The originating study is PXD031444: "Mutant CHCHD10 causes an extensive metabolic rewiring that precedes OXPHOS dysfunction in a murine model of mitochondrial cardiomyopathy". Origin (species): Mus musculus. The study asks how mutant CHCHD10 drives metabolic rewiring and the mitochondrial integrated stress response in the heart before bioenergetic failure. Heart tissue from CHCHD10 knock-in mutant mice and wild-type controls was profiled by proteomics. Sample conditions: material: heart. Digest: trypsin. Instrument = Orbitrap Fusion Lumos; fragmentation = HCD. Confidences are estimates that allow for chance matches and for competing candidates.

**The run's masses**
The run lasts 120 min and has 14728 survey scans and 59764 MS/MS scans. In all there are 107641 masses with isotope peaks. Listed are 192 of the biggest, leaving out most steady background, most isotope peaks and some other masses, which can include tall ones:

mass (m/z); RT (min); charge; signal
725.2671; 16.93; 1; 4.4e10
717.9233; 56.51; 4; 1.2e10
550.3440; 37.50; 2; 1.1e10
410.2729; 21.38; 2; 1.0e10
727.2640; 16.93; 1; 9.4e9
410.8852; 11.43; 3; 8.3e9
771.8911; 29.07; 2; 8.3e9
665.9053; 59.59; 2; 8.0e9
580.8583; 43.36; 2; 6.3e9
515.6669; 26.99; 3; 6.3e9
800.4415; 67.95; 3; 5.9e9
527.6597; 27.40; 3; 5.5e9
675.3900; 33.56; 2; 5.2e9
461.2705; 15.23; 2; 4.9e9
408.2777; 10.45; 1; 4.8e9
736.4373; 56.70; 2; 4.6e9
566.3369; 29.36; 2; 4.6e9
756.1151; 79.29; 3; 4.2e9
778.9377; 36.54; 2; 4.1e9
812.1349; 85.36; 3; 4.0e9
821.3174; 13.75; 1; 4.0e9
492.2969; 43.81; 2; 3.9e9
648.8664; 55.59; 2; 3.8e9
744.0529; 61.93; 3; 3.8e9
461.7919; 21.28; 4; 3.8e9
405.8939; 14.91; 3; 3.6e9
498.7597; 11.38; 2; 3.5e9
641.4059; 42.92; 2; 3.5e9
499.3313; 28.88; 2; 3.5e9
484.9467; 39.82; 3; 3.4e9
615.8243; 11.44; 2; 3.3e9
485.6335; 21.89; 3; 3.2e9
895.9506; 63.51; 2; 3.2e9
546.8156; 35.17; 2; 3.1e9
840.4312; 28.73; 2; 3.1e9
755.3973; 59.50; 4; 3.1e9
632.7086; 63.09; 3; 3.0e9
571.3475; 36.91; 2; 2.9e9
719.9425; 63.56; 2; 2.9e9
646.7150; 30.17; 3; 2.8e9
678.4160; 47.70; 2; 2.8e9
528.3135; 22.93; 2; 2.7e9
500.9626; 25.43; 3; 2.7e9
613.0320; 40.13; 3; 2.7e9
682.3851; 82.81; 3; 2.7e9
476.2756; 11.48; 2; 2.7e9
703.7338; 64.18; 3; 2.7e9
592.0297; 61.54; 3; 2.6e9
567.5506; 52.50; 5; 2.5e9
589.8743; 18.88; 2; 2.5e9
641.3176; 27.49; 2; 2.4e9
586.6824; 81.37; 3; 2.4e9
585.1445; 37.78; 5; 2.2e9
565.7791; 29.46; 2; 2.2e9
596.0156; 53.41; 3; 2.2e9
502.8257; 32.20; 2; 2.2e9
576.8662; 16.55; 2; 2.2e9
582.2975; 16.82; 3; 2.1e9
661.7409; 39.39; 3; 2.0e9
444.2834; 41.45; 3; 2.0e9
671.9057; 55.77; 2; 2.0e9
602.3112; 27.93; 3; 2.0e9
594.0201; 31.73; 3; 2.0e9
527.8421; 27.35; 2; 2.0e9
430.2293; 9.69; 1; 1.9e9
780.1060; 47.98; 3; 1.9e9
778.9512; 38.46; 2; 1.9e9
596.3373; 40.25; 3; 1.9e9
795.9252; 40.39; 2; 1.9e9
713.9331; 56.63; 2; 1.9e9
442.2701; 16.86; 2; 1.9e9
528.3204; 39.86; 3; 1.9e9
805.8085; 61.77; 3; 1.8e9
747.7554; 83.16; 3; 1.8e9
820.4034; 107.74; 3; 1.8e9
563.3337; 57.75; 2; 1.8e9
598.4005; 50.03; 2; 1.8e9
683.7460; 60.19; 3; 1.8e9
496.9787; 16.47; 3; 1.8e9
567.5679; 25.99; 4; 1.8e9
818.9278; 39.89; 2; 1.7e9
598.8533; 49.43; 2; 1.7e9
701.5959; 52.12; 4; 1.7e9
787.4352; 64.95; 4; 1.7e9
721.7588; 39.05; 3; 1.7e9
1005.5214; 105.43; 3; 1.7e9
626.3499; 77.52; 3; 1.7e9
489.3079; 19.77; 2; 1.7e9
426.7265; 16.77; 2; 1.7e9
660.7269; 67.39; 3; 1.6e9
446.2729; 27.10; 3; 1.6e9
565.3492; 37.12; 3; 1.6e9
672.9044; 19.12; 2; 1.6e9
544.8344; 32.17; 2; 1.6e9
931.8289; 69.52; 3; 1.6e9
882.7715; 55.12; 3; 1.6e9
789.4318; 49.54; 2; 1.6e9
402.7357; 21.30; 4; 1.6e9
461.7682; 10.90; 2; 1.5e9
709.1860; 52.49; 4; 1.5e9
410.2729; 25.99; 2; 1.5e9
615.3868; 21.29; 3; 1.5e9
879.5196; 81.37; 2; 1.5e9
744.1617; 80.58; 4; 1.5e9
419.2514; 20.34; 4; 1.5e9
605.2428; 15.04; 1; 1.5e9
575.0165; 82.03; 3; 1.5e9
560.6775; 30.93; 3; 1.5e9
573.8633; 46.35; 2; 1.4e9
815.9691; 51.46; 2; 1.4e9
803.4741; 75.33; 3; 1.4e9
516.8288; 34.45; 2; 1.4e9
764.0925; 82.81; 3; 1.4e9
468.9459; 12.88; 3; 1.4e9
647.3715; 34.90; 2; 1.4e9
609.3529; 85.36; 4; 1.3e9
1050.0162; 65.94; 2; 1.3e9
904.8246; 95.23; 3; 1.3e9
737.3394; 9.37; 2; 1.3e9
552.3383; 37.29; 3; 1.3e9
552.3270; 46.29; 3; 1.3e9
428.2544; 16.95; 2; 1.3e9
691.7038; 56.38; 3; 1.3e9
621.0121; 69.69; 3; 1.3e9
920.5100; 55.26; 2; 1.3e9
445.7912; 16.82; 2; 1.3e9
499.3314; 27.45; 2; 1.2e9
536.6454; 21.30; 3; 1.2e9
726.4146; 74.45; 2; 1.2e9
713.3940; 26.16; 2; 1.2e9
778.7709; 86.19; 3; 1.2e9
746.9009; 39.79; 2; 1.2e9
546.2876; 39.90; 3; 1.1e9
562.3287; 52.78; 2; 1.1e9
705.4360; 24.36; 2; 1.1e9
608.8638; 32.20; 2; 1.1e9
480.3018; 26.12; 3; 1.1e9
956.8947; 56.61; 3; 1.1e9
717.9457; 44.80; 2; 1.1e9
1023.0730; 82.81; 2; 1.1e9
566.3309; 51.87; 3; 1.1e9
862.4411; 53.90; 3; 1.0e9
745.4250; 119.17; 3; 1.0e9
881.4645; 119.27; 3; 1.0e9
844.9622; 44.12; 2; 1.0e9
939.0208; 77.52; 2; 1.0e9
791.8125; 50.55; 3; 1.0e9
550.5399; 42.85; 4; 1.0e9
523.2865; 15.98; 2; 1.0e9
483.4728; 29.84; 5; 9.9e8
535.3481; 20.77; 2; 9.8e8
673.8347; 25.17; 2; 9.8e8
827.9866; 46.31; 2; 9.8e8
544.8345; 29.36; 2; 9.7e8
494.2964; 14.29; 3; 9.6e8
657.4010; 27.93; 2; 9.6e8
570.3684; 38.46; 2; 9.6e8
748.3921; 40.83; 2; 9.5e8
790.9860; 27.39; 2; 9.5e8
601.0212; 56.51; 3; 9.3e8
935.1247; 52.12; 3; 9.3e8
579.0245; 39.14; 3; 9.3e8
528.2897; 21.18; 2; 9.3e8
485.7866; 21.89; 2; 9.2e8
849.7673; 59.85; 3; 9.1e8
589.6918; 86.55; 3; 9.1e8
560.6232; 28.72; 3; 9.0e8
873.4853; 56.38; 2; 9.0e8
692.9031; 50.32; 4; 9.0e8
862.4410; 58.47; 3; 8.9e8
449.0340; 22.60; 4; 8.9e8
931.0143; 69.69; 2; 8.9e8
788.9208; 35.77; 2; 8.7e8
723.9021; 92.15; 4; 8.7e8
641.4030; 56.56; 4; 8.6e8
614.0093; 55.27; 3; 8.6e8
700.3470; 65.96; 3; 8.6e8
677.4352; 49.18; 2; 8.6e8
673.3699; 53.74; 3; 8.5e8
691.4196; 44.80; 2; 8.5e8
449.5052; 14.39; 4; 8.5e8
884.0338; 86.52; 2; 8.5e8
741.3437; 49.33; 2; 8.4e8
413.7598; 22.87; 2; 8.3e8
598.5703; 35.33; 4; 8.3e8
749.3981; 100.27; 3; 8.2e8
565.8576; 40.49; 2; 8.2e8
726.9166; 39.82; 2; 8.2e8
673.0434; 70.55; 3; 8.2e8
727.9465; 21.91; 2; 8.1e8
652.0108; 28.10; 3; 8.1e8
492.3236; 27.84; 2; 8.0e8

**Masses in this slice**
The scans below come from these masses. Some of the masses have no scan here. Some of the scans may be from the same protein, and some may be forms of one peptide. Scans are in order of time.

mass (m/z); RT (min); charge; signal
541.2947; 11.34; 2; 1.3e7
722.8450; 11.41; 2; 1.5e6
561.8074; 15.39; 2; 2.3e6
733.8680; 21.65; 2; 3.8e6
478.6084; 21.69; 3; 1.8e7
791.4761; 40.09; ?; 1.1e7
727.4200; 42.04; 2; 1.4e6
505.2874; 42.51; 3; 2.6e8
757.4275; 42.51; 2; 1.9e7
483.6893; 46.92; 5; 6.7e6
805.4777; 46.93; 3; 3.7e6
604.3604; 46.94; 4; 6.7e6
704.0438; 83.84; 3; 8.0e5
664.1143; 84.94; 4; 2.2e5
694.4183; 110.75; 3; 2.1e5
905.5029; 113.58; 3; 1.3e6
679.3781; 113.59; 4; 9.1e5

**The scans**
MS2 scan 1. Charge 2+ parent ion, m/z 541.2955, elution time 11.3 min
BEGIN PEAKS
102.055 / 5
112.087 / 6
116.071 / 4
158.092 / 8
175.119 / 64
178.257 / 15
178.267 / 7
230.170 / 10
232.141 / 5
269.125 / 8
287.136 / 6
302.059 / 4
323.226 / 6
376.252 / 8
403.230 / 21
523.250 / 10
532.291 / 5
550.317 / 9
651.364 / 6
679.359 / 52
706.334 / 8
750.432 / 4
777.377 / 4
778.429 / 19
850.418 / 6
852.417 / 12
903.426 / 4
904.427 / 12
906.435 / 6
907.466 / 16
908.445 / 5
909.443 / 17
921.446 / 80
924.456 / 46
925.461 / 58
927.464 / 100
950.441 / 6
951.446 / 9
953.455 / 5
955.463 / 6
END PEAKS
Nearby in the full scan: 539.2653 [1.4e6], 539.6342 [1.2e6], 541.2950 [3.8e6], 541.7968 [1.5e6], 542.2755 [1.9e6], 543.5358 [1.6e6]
Peak assignments:
y1+ +R 175.12
y3+ +VE 403.23
y6+ +SSE 706.33
b1+ +(tmtpro)-A 376.25
b3+ +SS 550.32
b4+ +E 679.36
b5+ +V 778.43
b6+ +E 907.47
y1-NH3+ 158.09
y2-NH3+ 287.14
a4+ 651.36
a5+ 750.43
precursor-H2O++ 532.29
imm(E) 102.06
imm(R-NH3) 112.09
Putative peptide: (tmtpro)-ASSEVER
Posterior probability: 98%
Close rivals: none found
Protein: Oxysterol-binding protein 1 (Osbp, Q3B7Z2)

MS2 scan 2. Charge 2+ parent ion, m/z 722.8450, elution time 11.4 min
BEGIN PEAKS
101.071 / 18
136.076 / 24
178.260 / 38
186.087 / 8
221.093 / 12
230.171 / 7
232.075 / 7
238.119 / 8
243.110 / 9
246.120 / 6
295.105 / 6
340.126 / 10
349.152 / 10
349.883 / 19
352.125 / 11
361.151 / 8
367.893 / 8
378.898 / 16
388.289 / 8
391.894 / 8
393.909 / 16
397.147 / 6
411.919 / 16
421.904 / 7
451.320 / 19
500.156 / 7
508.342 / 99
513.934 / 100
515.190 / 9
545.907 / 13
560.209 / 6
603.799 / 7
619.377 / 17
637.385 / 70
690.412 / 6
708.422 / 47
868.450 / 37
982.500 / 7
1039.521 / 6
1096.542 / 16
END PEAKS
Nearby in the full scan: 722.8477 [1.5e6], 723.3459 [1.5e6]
Peak assignments:
y1+ +K(tmtpro) 451.32
y2+ +G 508.34
y3+ +E 637.39
y4+ +A 708.42
y5+ +C(cam) 868.45
y6+ +N 982.50
y7+ +G 1039.52
y8+ +G 1096.54
b2+ +YG 221.09
b3+ +Q 349.15
y3-H2O+ 619.38
y4-H2O+ 690.41
y9-H2O++ 603.80
b6-NH3+ 560.21
internal GQ 186.09
internal C(cam)A 232.08
internal GQG 243.11
imm(Q) 101.07
imm(Y) 136.08
Putative peptide: YGQGGNC(cam)AEGK(tmtpro)
Posterior probability: 99%
Close rivals: none found
Protein: Secernin-3 (Scrn3, Q3TMH2)

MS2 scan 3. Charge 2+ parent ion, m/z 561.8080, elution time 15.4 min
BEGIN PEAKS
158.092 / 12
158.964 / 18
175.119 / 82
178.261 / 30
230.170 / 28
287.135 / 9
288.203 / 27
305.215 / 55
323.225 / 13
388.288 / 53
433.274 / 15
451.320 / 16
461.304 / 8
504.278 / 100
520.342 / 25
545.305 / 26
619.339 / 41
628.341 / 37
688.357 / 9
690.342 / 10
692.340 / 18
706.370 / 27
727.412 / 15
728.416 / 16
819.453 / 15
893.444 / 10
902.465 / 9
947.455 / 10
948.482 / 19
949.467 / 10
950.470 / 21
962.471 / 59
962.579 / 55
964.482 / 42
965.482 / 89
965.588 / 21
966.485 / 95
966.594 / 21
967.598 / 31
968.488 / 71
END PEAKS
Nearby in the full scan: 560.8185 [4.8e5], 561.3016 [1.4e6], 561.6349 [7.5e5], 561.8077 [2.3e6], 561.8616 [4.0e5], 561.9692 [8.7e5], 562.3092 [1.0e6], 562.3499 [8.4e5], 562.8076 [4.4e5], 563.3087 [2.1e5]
Peak assignments:
y1+ +R 175.12
y4+ +SLE 504.28
y6+ +AD 690.34
b1+ +(tmtpro)-Q 433.27
b3+ +AD 619.34
b4+ +S 706.37
b5+ +L 819.45
y1-NH3+ 158.09
y2-NH3+ 287.14
b4-H2O+ 688.36
whole tag 305.22
Putative peptide: (tmtpro)-QADSLER
Posterior probability: 99%
Close rivals: none found
Protein: Rab GTPase-binding effector protein 1 (Rabep1, O35551)

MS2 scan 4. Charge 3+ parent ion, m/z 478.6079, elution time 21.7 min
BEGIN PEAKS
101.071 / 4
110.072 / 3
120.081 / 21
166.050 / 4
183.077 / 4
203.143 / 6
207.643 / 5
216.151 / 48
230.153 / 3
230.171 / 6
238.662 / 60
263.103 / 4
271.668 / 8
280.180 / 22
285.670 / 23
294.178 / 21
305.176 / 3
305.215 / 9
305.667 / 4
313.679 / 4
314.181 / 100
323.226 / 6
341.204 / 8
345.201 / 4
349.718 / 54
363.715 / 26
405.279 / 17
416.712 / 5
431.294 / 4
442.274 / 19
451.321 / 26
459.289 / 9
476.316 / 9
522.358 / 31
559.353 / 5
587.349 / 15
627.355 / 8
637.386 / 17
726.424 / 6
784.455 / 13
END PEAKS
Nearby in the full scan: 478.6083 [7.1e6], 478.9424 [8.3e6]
Peak assignments: none
Putative peptide: not identified

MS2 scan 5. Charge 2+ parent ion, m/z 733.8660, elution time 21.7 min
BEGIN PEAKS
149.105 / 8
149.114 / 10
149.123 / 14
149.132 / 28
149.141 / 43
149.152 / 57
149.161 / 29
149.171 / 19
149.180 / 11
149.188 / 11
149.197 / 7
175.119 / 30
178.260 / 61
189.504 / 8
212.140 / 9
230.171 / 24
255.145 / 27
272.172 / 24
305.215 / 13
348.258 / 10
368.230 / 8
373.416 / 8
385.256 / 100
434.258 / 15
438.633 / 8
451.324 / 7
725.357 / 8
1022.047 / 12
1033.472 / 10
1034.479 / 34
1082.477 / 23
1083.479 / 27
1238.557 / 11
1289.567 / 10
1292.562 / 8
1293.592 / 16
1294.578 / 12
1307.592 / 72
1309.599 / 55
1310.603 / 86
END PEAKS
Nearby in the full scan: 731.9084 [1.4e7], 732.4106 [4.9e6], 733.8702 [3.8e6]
Peak assignments:
y1+ +R 175.12
y2+ +P 272.17
y3+ +L 385.26
y10+ 1033.47
b1+ +(tmtpro)-E 434.26
b8+ 1082.48
y2-NH3+ 255.15
y3-NH3+ 368.23
precursor-NH3++ 725.36
whole tag 305.22
b8+ isotope 1083.48
Putative peptide: (tmtpro)-EASGSAC(cam)DLPR
Posterior probability: 90%
Close rivals: none found
Protein: 2-aminoethanethiol dioxygenase (Ado, Q6PDY2)

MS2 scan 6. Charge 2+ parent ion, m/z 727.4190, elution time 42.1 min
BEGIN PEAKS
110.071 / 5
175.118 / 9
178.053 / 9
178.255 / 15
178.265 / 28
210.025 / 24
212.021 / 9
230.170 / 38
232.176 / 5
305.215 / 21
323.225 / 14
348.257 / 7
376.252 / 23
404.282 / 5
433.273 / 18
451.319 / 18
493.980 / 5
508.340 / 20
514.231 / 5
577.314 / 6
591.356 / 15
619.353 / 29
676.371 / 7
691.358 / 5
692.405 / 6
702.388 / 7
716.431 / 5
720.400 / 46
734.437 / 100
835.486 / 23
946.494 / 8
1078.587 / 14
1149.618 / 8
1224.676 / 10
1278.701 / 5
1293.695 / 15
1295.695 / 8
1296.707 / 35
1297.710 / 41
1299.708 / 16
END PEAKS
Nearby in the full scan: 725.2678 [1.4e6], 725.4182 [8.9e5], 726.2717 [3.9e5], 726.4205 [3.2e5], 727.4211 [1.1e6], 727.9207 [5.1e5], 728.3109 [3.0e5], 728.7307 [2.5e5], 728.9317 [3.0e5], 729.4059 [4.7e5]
Peak assignments:
y1+ +K(tmtpro) 451.32
y2+ +G 508.34
y4+ +PE 734.44
y5+ +T 835.49
y7+ +GW 1078.59
b1+ +(tmtpro)-A 376.25
b2+ +G 433.27
b3+ +W 619.35
b4+ +T 720.40
b6+ +PE 946.49
y4-H2O+ 716.43
b4-H2O+ 702.39
a1+ 348.26
a3+ 591.36
a4+ 692.41
internal WTPE 514.23
whole tag 305.22
Putative peptide: (tmtpro)-AGWTPEGK(tmtpro)
Posterior probability: 99%
Close rivals: none found
Protein: Dipeptidyl peptidase 8 (Dpp8, Q80YA7)

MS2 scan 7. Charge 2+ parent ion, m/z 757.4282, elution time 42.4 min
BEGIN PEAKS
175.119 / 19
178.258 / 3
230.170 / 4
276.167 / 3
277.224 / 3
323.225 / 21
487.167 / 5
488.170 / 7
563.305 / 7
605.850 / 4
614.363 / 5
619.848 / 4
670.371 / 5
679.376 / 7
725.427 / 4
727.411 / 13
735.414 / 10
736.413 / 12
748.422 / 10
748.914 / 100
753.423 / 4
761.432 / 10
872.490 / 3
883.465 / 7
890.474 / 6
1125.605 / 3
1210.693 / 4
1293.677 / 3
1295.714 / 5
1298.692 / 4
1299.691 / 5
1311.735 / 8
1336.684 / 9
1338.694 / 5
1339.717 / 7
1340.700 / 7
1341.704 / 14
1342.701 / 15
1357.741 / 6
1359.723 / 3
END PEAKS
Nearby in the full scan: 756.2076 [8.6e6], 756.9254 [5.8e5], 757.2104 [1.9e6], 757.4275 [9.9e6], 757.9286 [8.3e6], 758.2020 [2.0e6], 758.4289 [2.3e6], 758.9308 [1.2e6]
Peak assignments:
y1+ +R 175.12
y2+ +T 276.17
y5+ +PQL 614.36
y6+ +F 761.43
y7+ +E 890.47
b3+ +(tmtpro)-YRE 753.42
b6+ +FPQ 1125.61
b6++ 563.31
b7++ +L 619.85
b8++ +T 670.37
b3-H2O+ 735.41
b4-NH3+ 883.47
a3+ 725.43
precursor-H2O++ 748.42
precursor-NH3++ 748.91
Putative peptide: (tmtpro)-YREFPQLTR
Posterior probability: 99%
Close rivals: none found
Protein: NADH dehydrogenase [ubiquinone] 1 beta subcomplex subunit 2, mitochondrial (Ndufb2, Q9CPU2)

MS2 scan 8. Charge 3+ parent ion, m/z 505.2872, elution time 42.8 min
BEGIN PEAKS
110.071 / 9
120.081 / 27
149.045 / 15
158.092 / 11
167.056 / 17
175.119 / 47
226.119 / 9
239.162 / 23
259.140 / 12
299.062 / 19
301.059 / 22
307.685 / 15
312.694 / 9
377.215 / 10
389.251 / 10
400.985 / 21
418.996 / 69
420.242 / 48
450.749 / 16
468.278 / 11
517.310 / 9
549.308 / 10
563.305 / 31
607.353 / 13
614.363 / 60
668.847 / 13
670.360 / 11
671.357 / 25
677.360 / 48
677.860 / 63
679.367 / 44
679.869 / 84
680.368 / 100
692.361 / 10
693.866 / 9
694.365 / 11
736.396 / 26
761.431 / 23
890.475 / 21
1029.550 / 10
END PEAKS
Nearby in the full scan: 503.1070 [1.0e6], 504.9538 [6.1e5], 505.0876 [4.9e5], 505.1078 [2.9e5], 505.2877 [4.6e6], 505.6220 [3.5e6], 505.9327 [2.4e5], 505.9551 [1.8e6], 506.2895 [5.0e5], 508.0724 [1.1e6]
The same neutral mass as scan 7, at another charge and at about the same time. Recurring here: that scan's b6++, y1+, y5+, y6+ and y7+.
Peak assignments:
y1+ +R 175.12
y3+ +LT 389.25
y4+ +Q 517.31
y5+ +P 614.36
y5++ 307.69
y6+ +F 761.43
y7+ +E 890.48
b1+ +(tmtpro)-Y 468.28
b2++ +R 312.69
b3++ +E 377.22
b4++ +F 450.75
b6++ +PQ 563.31
y1-NH3+ 158.09
y2-NH3+ 259.14
y8-NH3+ 1029.55
b2-NH3+ 607.35
b3-NH3+ 736.40
imm(F) 120.08
Putative peptide: (tmtpro)-YREFPQLTR
Posterior probability: 99%
Close rivals: none found
Protein: NADH dehydrogenase [ubiquinone] 1 beta subcomplex subunit 2, mitochondrial (Ndufb2, Q9CPU2)

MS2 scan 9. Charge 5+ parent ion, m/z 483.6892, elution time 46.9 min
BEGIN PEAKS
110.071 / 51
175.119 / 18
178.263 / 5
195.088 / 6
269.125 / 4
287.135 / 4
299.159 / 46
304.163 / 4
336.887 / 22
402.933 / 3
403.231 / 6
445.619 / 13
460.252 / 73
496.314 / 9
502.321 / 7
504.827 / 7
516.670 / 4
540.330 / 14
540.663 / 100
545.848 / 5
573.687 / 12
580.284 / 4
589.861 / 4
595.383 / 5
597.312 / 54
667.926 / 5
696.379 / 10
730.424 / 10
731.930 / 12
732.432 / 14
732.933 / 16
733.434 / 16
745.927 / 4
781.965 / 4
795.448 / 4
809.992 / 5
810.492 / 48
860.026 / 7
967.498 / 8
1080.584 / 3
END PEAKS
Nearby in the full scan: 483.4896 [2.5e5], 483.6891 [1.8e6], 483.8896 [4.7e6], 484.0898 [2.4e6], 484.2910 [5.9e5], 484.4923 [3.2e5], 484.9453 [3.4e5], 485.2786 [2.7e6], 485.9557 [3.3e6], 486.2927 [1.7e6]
Peak assignments:
y1+ +R 175.12
y2+ +E 304.16
y3+ +V 403.23
y4+ +G 460.25
y5+ +H 597.31
y5++ 299.16
y6+ +V 696.38
y7+ +V 795.45
y9+ +GD 967.50
y10+ +L 1080.58
b3++ +(tmtpro)-RK(tmtpro)D 504.83
b3+++ 336.89
b5+++ +VV 402.93
b6++ +Q 667.93
b6+++ 445.62
b8+++ +LG 502.32
b9++ +D 810.49
b9+++ 540.66
b10++ +V 860.03
b10+++ 573.69
y2-NH3+ 287.14
y5-NH3+ 580.28
b3-NH3++ 496.31
b4-NH3++ 545.85
b5-NH3++ 595.38
internal HG 195.09
imm(H) 110.07
Putative peptide: (tmtpro)-RK(tmtpro)DVVQLGDVVHGVER
Posterior probability: 99%
Close rivals: none found
Protein: NAD-dependent protein deacetylase sirtuin-3 (Sirt3, Q8R104)

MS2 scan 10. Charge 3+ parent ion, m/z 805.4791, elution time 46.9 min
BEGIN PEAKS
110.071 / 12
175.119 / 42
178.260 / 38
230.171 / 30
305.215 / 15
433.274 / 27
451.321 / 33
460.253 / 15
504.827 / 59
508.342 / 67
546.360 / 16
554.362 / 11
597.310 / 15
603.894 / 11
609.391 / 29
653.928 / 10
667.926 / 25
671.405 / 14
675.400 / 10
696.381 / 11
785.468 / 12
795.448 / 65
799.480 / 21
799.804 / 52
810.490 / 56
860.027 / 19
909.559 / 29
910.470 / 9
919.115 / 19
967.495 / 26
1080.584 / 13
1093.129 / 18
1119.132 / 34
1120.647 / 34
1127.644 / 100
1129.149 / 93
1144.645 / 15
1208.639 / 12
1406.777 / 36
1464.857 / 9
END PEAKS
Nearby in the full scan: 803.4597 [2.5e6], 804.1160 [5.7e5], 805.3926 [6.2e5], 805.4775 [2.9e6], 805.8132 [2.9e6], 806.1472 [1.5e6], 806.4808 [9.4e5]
The same neutral mass as scan 9, in a different charge state and at about the same time. Shared peaks include that scan's b10++, y1+, y4+, y5+, y6+, y7+, y9+ and y10+.
Peak assignments:
y1+ +R 175.12
y4+ +GVE 460.25
y5+ +H 597.31
y6+ +V 696.38
y7+ +V 795.45
y8+ +D 910.47
y9+ +G 967.50
y10+ +L 1080.58
y11+ +Q 1208.64
y13+ +VV 1406.78
b3++ +(tmtpro)-RK(tmtpro)D 504.83
b4++ +V 554.36
b5++ +V 603.89
b6++ +Q 667.93
b9++ +LGD 810.49
b10++ +V 860.03
b11++ +V 909.56
b15++ 1120.65
precursor-H2O+++ 799.48
precursor-NH3+++ 799.80
imm(H) 110.07
whole tag 305.22
Putative peptide: (tmtpro)-RK(tmtpro)DVVQLGDVVHGVER
Posterior probability: 99%
Close rivals: none found
Protein: NAD-dependent protein deacetylase sirtuin-3 (Sirt3, Q8R104)

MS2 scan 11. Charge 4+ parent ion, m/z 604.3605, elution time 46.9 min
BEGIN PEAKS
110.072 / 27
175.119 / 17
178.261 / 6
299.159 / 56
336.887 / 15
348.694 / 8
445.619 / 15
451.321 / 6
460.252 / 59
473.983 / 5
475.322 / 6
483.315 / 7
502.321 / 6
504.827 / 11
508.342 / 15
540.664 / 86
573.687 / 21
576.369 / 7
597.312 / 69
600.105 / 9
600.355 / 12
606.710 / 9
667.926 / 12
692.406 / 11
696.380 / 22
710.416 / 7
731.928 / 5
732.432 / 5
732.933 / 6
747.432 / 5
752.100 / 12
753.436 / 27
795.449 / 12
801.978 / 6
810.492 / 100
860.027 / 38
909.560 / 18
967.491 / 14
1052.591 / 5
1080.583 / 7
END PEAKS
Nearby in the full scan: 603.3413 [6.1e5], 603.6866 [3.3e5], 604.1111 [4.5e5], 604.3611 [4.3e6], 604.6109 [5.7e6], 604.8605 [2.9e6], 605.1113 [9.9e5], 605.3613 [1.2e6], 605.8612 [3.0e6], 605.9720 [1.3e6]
Same neutral mass as scan 10, at another charge and at about the same time. Recurring here: scan 10's b11++, y1+, y4+, y5+, y6+, y7+, y9+ and y10+.
Peak assignments:
y1+ +R 175.12
y4+ +GVE 460.25
y5+ +H 597.31
y5++ 299.16
y6+ +V 696.38
y6++ 348.69
y7+ +V 795.45
y9+ +GD 967.49
y10+ +L 1080.58
b3++ +(tmtpro)-RK(tmtpro)D 504.83
b3+++ 336.89
b6++ +VVQ 667.93
b6+++ 445.62
b7+++ +L 483.32
b8+++ +G 502.32
b9++ +D 810.49
b9+++ 540.66
b10++ +V 860.03
b10+++ 573.69
b11++ +V 909.56
b11+++ 606.71
b9-NH3++ 801.98
precursor-NH3++++ 600.11
imm(H) 110.07
precursor-NH3++++ isotope 600.36
Putative peptide: (tmtpro)-RK(tmtpro)DVVQLGDVVHGVER
Posterior probability: 99%
Close rivals: none found
Protein: NAD-dependent protein deacetylase sirtuin-3 (Sirt3, Q8R104)

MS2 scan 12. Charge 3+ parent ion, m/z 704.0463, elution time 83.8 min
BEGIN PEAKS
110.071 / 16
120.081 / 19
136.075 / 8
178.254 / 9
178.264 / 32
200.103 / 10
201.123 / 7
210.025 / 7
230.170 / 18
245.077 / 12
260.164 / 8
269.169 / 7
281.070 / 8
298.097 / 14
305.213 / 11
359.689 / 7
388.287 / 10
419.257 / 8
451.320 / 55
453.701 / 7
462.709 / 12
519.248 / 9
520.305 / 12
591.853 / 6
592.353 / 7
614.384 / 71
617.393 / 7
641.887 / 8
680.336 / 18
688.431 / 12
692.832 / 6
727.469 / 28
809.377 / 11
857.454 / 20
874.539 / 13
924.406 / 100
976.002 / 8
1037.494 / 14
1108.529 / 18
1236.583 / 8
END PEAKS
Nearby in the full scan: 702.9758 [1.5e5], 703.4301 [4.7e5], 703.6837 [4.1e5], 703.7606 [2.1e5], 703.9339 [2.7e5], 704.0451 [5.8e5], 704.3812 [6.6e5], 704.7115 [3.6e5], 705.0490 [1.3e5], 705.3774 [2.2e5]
Peak assignments:
y1+ +K(tmtpro) 451.32
y2+ +Y 614.38
y3+ +L 727.47
y4+ +F 874.54
b1+ +(tmtpro)-N 419.26
b2+ +T 520.31
b3+ +C(cam) 680.34
b4+ +E 809.38
b5+ +D 924.41
b6+ +I 1037.49
b7+ +A 1108.53
b8+ +Q 1236.58
internal AQ 200.10
internal ED 245.08
imm(F) 120.08
imm(Y) 136.08
whole tag 305.21
Putative peptide: (tmtpro)-NTC(cam)EDIAQFLYK(tmtpro)
Posterior probability: 99%
Close rivals: none found
Protein: Cytohesin-1 (Cyth1, Q9QX11)

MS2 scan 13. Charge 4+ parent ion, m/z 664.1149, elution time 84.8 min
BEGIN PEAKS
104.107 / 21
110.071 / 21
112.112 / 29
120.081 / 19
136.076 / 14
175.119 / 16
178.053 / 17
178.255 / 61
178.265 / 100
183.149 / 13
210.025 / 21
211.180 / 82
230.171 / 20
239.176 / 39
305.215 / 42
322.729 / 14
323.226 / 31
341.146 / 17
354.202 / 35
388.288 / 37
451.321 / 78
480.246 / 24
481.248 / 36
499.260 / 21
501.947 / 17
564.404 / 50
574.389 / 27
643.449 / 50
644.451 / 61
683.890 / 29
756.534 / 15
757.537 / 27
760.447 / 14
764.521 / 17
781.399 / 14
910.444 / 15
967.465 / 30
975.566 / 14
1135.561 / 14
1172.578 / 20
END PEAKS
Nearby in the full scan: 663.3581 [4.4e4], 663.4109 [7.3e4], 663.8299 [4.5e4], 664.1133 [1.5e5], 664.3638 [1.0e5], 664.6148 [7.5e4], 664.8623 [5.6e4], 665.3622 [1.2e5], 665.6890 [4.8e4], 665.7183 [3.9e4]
Peak assignments:
y1+ +K(tmtpro) 451.32
y2+ +L 564.40
y4+ +SL 764.52
b6+ 781.40
b7+ +E 910.44
b8+ +G 967.47
b10+ +PA 1135.56
imm(F) 120.08
whole tag 305.22
Putative peptide: (tmtpro)-GSSTGSEGPAPGFPENLSLLK(tmtpro)
Posterior probability: 90%
Close rivals: none found
Protein: 2-aminoethanethiol dioxygenase (Ado, Q6PDY2)

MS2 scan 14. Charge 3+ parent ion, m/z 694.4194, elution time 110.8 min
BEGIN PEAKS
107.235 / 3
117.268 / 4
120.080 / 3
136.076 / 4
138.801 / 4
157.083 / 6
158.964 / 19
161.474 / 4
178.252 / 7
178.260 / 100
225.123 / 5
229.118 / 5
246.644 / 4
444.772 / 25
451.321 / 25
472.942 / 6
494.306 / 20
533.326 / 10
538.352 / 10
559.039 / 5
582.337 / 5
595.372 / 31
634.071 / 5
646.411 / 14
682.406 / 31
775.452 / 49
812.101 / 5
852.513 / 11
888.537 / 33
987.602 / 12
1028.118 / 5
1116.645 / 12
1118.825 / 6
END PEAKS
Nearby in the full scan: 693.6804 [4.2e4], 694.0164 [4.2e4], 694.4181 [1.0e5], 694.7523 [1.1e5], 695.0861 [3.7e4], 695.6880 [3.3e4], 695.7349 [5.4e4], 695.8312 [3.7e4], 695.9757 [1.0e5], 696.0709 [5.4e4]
Peak assignments:
y1+ +K(tmtpro) 451.32
y2+ +S 538.35
y3+ +G 595.37
y4+ +S 682.41
y6+ +GI 852.51
b2+ +(tmtpro)-EV 533.33
b3+ +L 646.41
b4+ +E 775.45
b5+ +I 888.54
b6+ +V 987.60
b7+ +E 1116.65
internal VE 229.12
Putative peptide: (tmtpro)-EVLEIVELGISGSK(tmtpro)
Posterior probability: 99%
Close rivals: none found
Protein: Ral GTPase-activating protein subunit beta (Ralgapb, Q8BQZ4)

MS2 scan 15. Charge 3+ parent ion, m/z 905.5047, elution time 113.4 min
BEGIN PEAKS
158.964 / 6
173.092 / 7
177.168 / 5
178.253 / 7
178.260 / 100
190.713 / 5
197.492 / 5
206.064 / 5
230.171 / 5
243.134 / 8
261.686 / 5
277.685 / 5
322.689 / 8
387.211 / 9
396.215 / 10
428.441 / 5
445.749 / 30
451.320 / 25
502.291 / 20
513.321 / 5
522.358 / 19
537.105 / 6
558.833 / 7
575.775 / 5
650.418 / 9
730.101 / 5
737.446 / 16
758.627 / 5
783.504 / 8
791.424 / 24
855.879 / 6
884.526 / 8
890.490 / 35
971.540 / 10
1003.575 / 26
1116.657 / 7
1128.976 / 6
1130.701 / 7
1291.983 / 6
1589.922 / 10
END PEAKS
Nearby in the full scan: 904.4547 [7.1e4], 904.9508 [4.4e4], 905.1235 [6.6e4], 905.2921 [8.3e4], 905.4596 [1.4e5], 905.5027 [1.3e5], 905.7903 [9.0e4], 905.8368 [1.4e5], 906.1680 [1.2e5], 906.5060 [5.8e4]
Peak assignments:
y1+ +K(tmtpro) 451.32
y2+ +A 522.36
y2++ 261.69
y3+ +Q 650.42
y4+ +S 737.45
y5+ +F 884.53
y6+ +S 971.54
b5+ 791.42
b6+ +V 890.49
b7+ +L 1003.58
b8+ +L 1116.66
Putative peptide: (tmtpro)-AQASEVLLEELQQSFSQAK(tmtpro)
Posterior probability: 99%
Close rivals: none found
Protein: Rab GTPase-binding effector protein 1 (Rabep1, O35551)

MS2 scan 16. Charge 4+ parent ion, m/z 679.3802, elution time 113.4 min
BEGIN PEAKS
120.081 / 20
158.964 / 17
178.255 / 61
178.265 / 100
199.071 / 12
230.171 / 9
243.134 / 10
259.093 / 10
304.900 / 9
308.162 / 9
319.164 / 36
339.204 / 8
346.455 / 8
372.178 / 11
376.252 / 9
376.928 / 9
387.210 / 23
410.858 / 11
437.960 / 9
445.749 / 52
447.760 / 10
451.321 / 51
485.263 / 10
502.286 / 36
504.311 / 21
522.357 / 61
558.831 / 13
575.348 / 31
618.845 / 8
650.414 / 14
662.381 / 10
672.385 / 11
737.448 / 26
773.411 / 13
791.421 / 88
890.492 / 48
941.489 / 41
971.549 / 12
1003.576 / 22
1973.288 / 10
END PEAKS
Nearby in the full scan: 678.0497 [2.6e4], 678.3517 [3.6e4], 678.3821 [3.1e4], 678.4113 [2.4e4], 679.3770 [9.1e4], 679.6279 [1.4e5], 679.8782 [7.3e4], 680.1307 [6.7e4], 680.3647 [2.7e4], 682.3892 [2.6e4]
Same neutral mass as scan 15, at another charge and at about the same time. Shared peaks include that scan's b5+, b6+, b7+, y1+, y2+, y3+, y4+ and y6+.
Peak assignments:
y1+ +K(tmtpro) 451.32
y2+ +A 522.36
y3+ +Q 650.41
y4+ +S 737.45
y6+ +SF 971.55
b1+ +(tmtpro)-A 376.25
b2+ +Q 504.31
b3+ +A 575.35
b4+ +S 662.38
b5+ +E 791.42
b6+ +V 890.49
b7+ +L 1003.58
b5-H2O+ 773.41
internal LE 243.13
internal EE 259.09
internal LEE 372.18
internal LLEE 485.26
imm(F) 120.08
Putative peptide: (tmtpro)-AQASEVLLEELQQSFSQAK(tmtpro)
Posterior probability: 99%
Close rivals: none found
Protein: Rab GTPase-binding effector protein 1 (Rabep1, O35551)

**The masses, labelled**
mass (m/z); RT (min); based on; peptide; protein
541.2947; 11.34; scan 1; (tmtpro)-ASSEVER; Osbp
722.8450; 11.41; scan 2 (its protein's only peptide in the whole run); YGQGGNC(cam)AEGK(tmtpro); Scrn3 (rests on one peptide)
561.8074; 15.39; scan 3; (tmtpro)-QADSLER; Rabep1
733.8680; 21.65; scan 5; (tmtpro)-EASGSAC(cam)DLPR; Ado
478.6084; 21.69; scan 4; no label; -
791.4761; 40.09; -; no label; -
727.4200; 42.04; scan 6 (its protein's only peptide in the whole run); (tmtpro)-AGWTPEGK(tmtpro); Dpp8 (rests on one peptide)
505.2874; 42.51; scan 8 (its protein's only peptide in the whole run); (tmtpro)-YREFPQLTR; Ndufb2 (rests on one peptide)
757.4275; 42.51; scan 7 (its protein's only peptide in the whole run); (tmtpro)-YREFPQLTR; Ndufb2 (rests on one peptide)
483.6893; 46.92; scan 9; (tmtpro)-RK(tmtpro)DVVQLGDVVHGVER; Sirt3
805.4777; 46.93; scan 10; (tmtpro)-RK(tmtpro)DVVQLGDVVHGVER; Sirt3
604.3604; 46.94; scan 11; (tmtpro)-RK(tmtpro)DVVQLGDVVHGVER; Sirt3
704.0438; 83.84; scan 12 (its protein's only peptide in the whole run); (tmtpro)-NTC(cam)EDIAQFLYK(tmtpro); Cyth1 (rests on one peptide)
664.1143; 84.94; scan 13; (tmtpro)-GSSTGSEGPAPGFPENLSLLK(tmtpro); Ado
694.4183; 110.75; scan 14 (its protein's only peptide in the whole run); (tmtpro)-EVLEIVELGISGSK(tmtpro); Ralgapb (rests on one peptide)
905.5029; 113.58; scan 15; (tmtpro)-AQASEVLLEELQQSFSQAK(tmtpro); Rabep1
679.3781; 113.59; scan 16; (tmtpro)-AQASEVLLEELQQSFSQAK(tmtpro); Rabep1

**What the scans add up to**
- Scans 3, 15 and 16: 2 peptides of Rab GTPase-binding effector protein 1 (Rabep1, O35551). These scans cover residues 603-621 and 837-843 of its 862 residues.
- Scans 5 and 13: 2 peptides of 2-aminoethanethiol dioxygenase (Ado, Q6PDY2). These scans cover residues 23-43 and 219-229 of its 256 residues.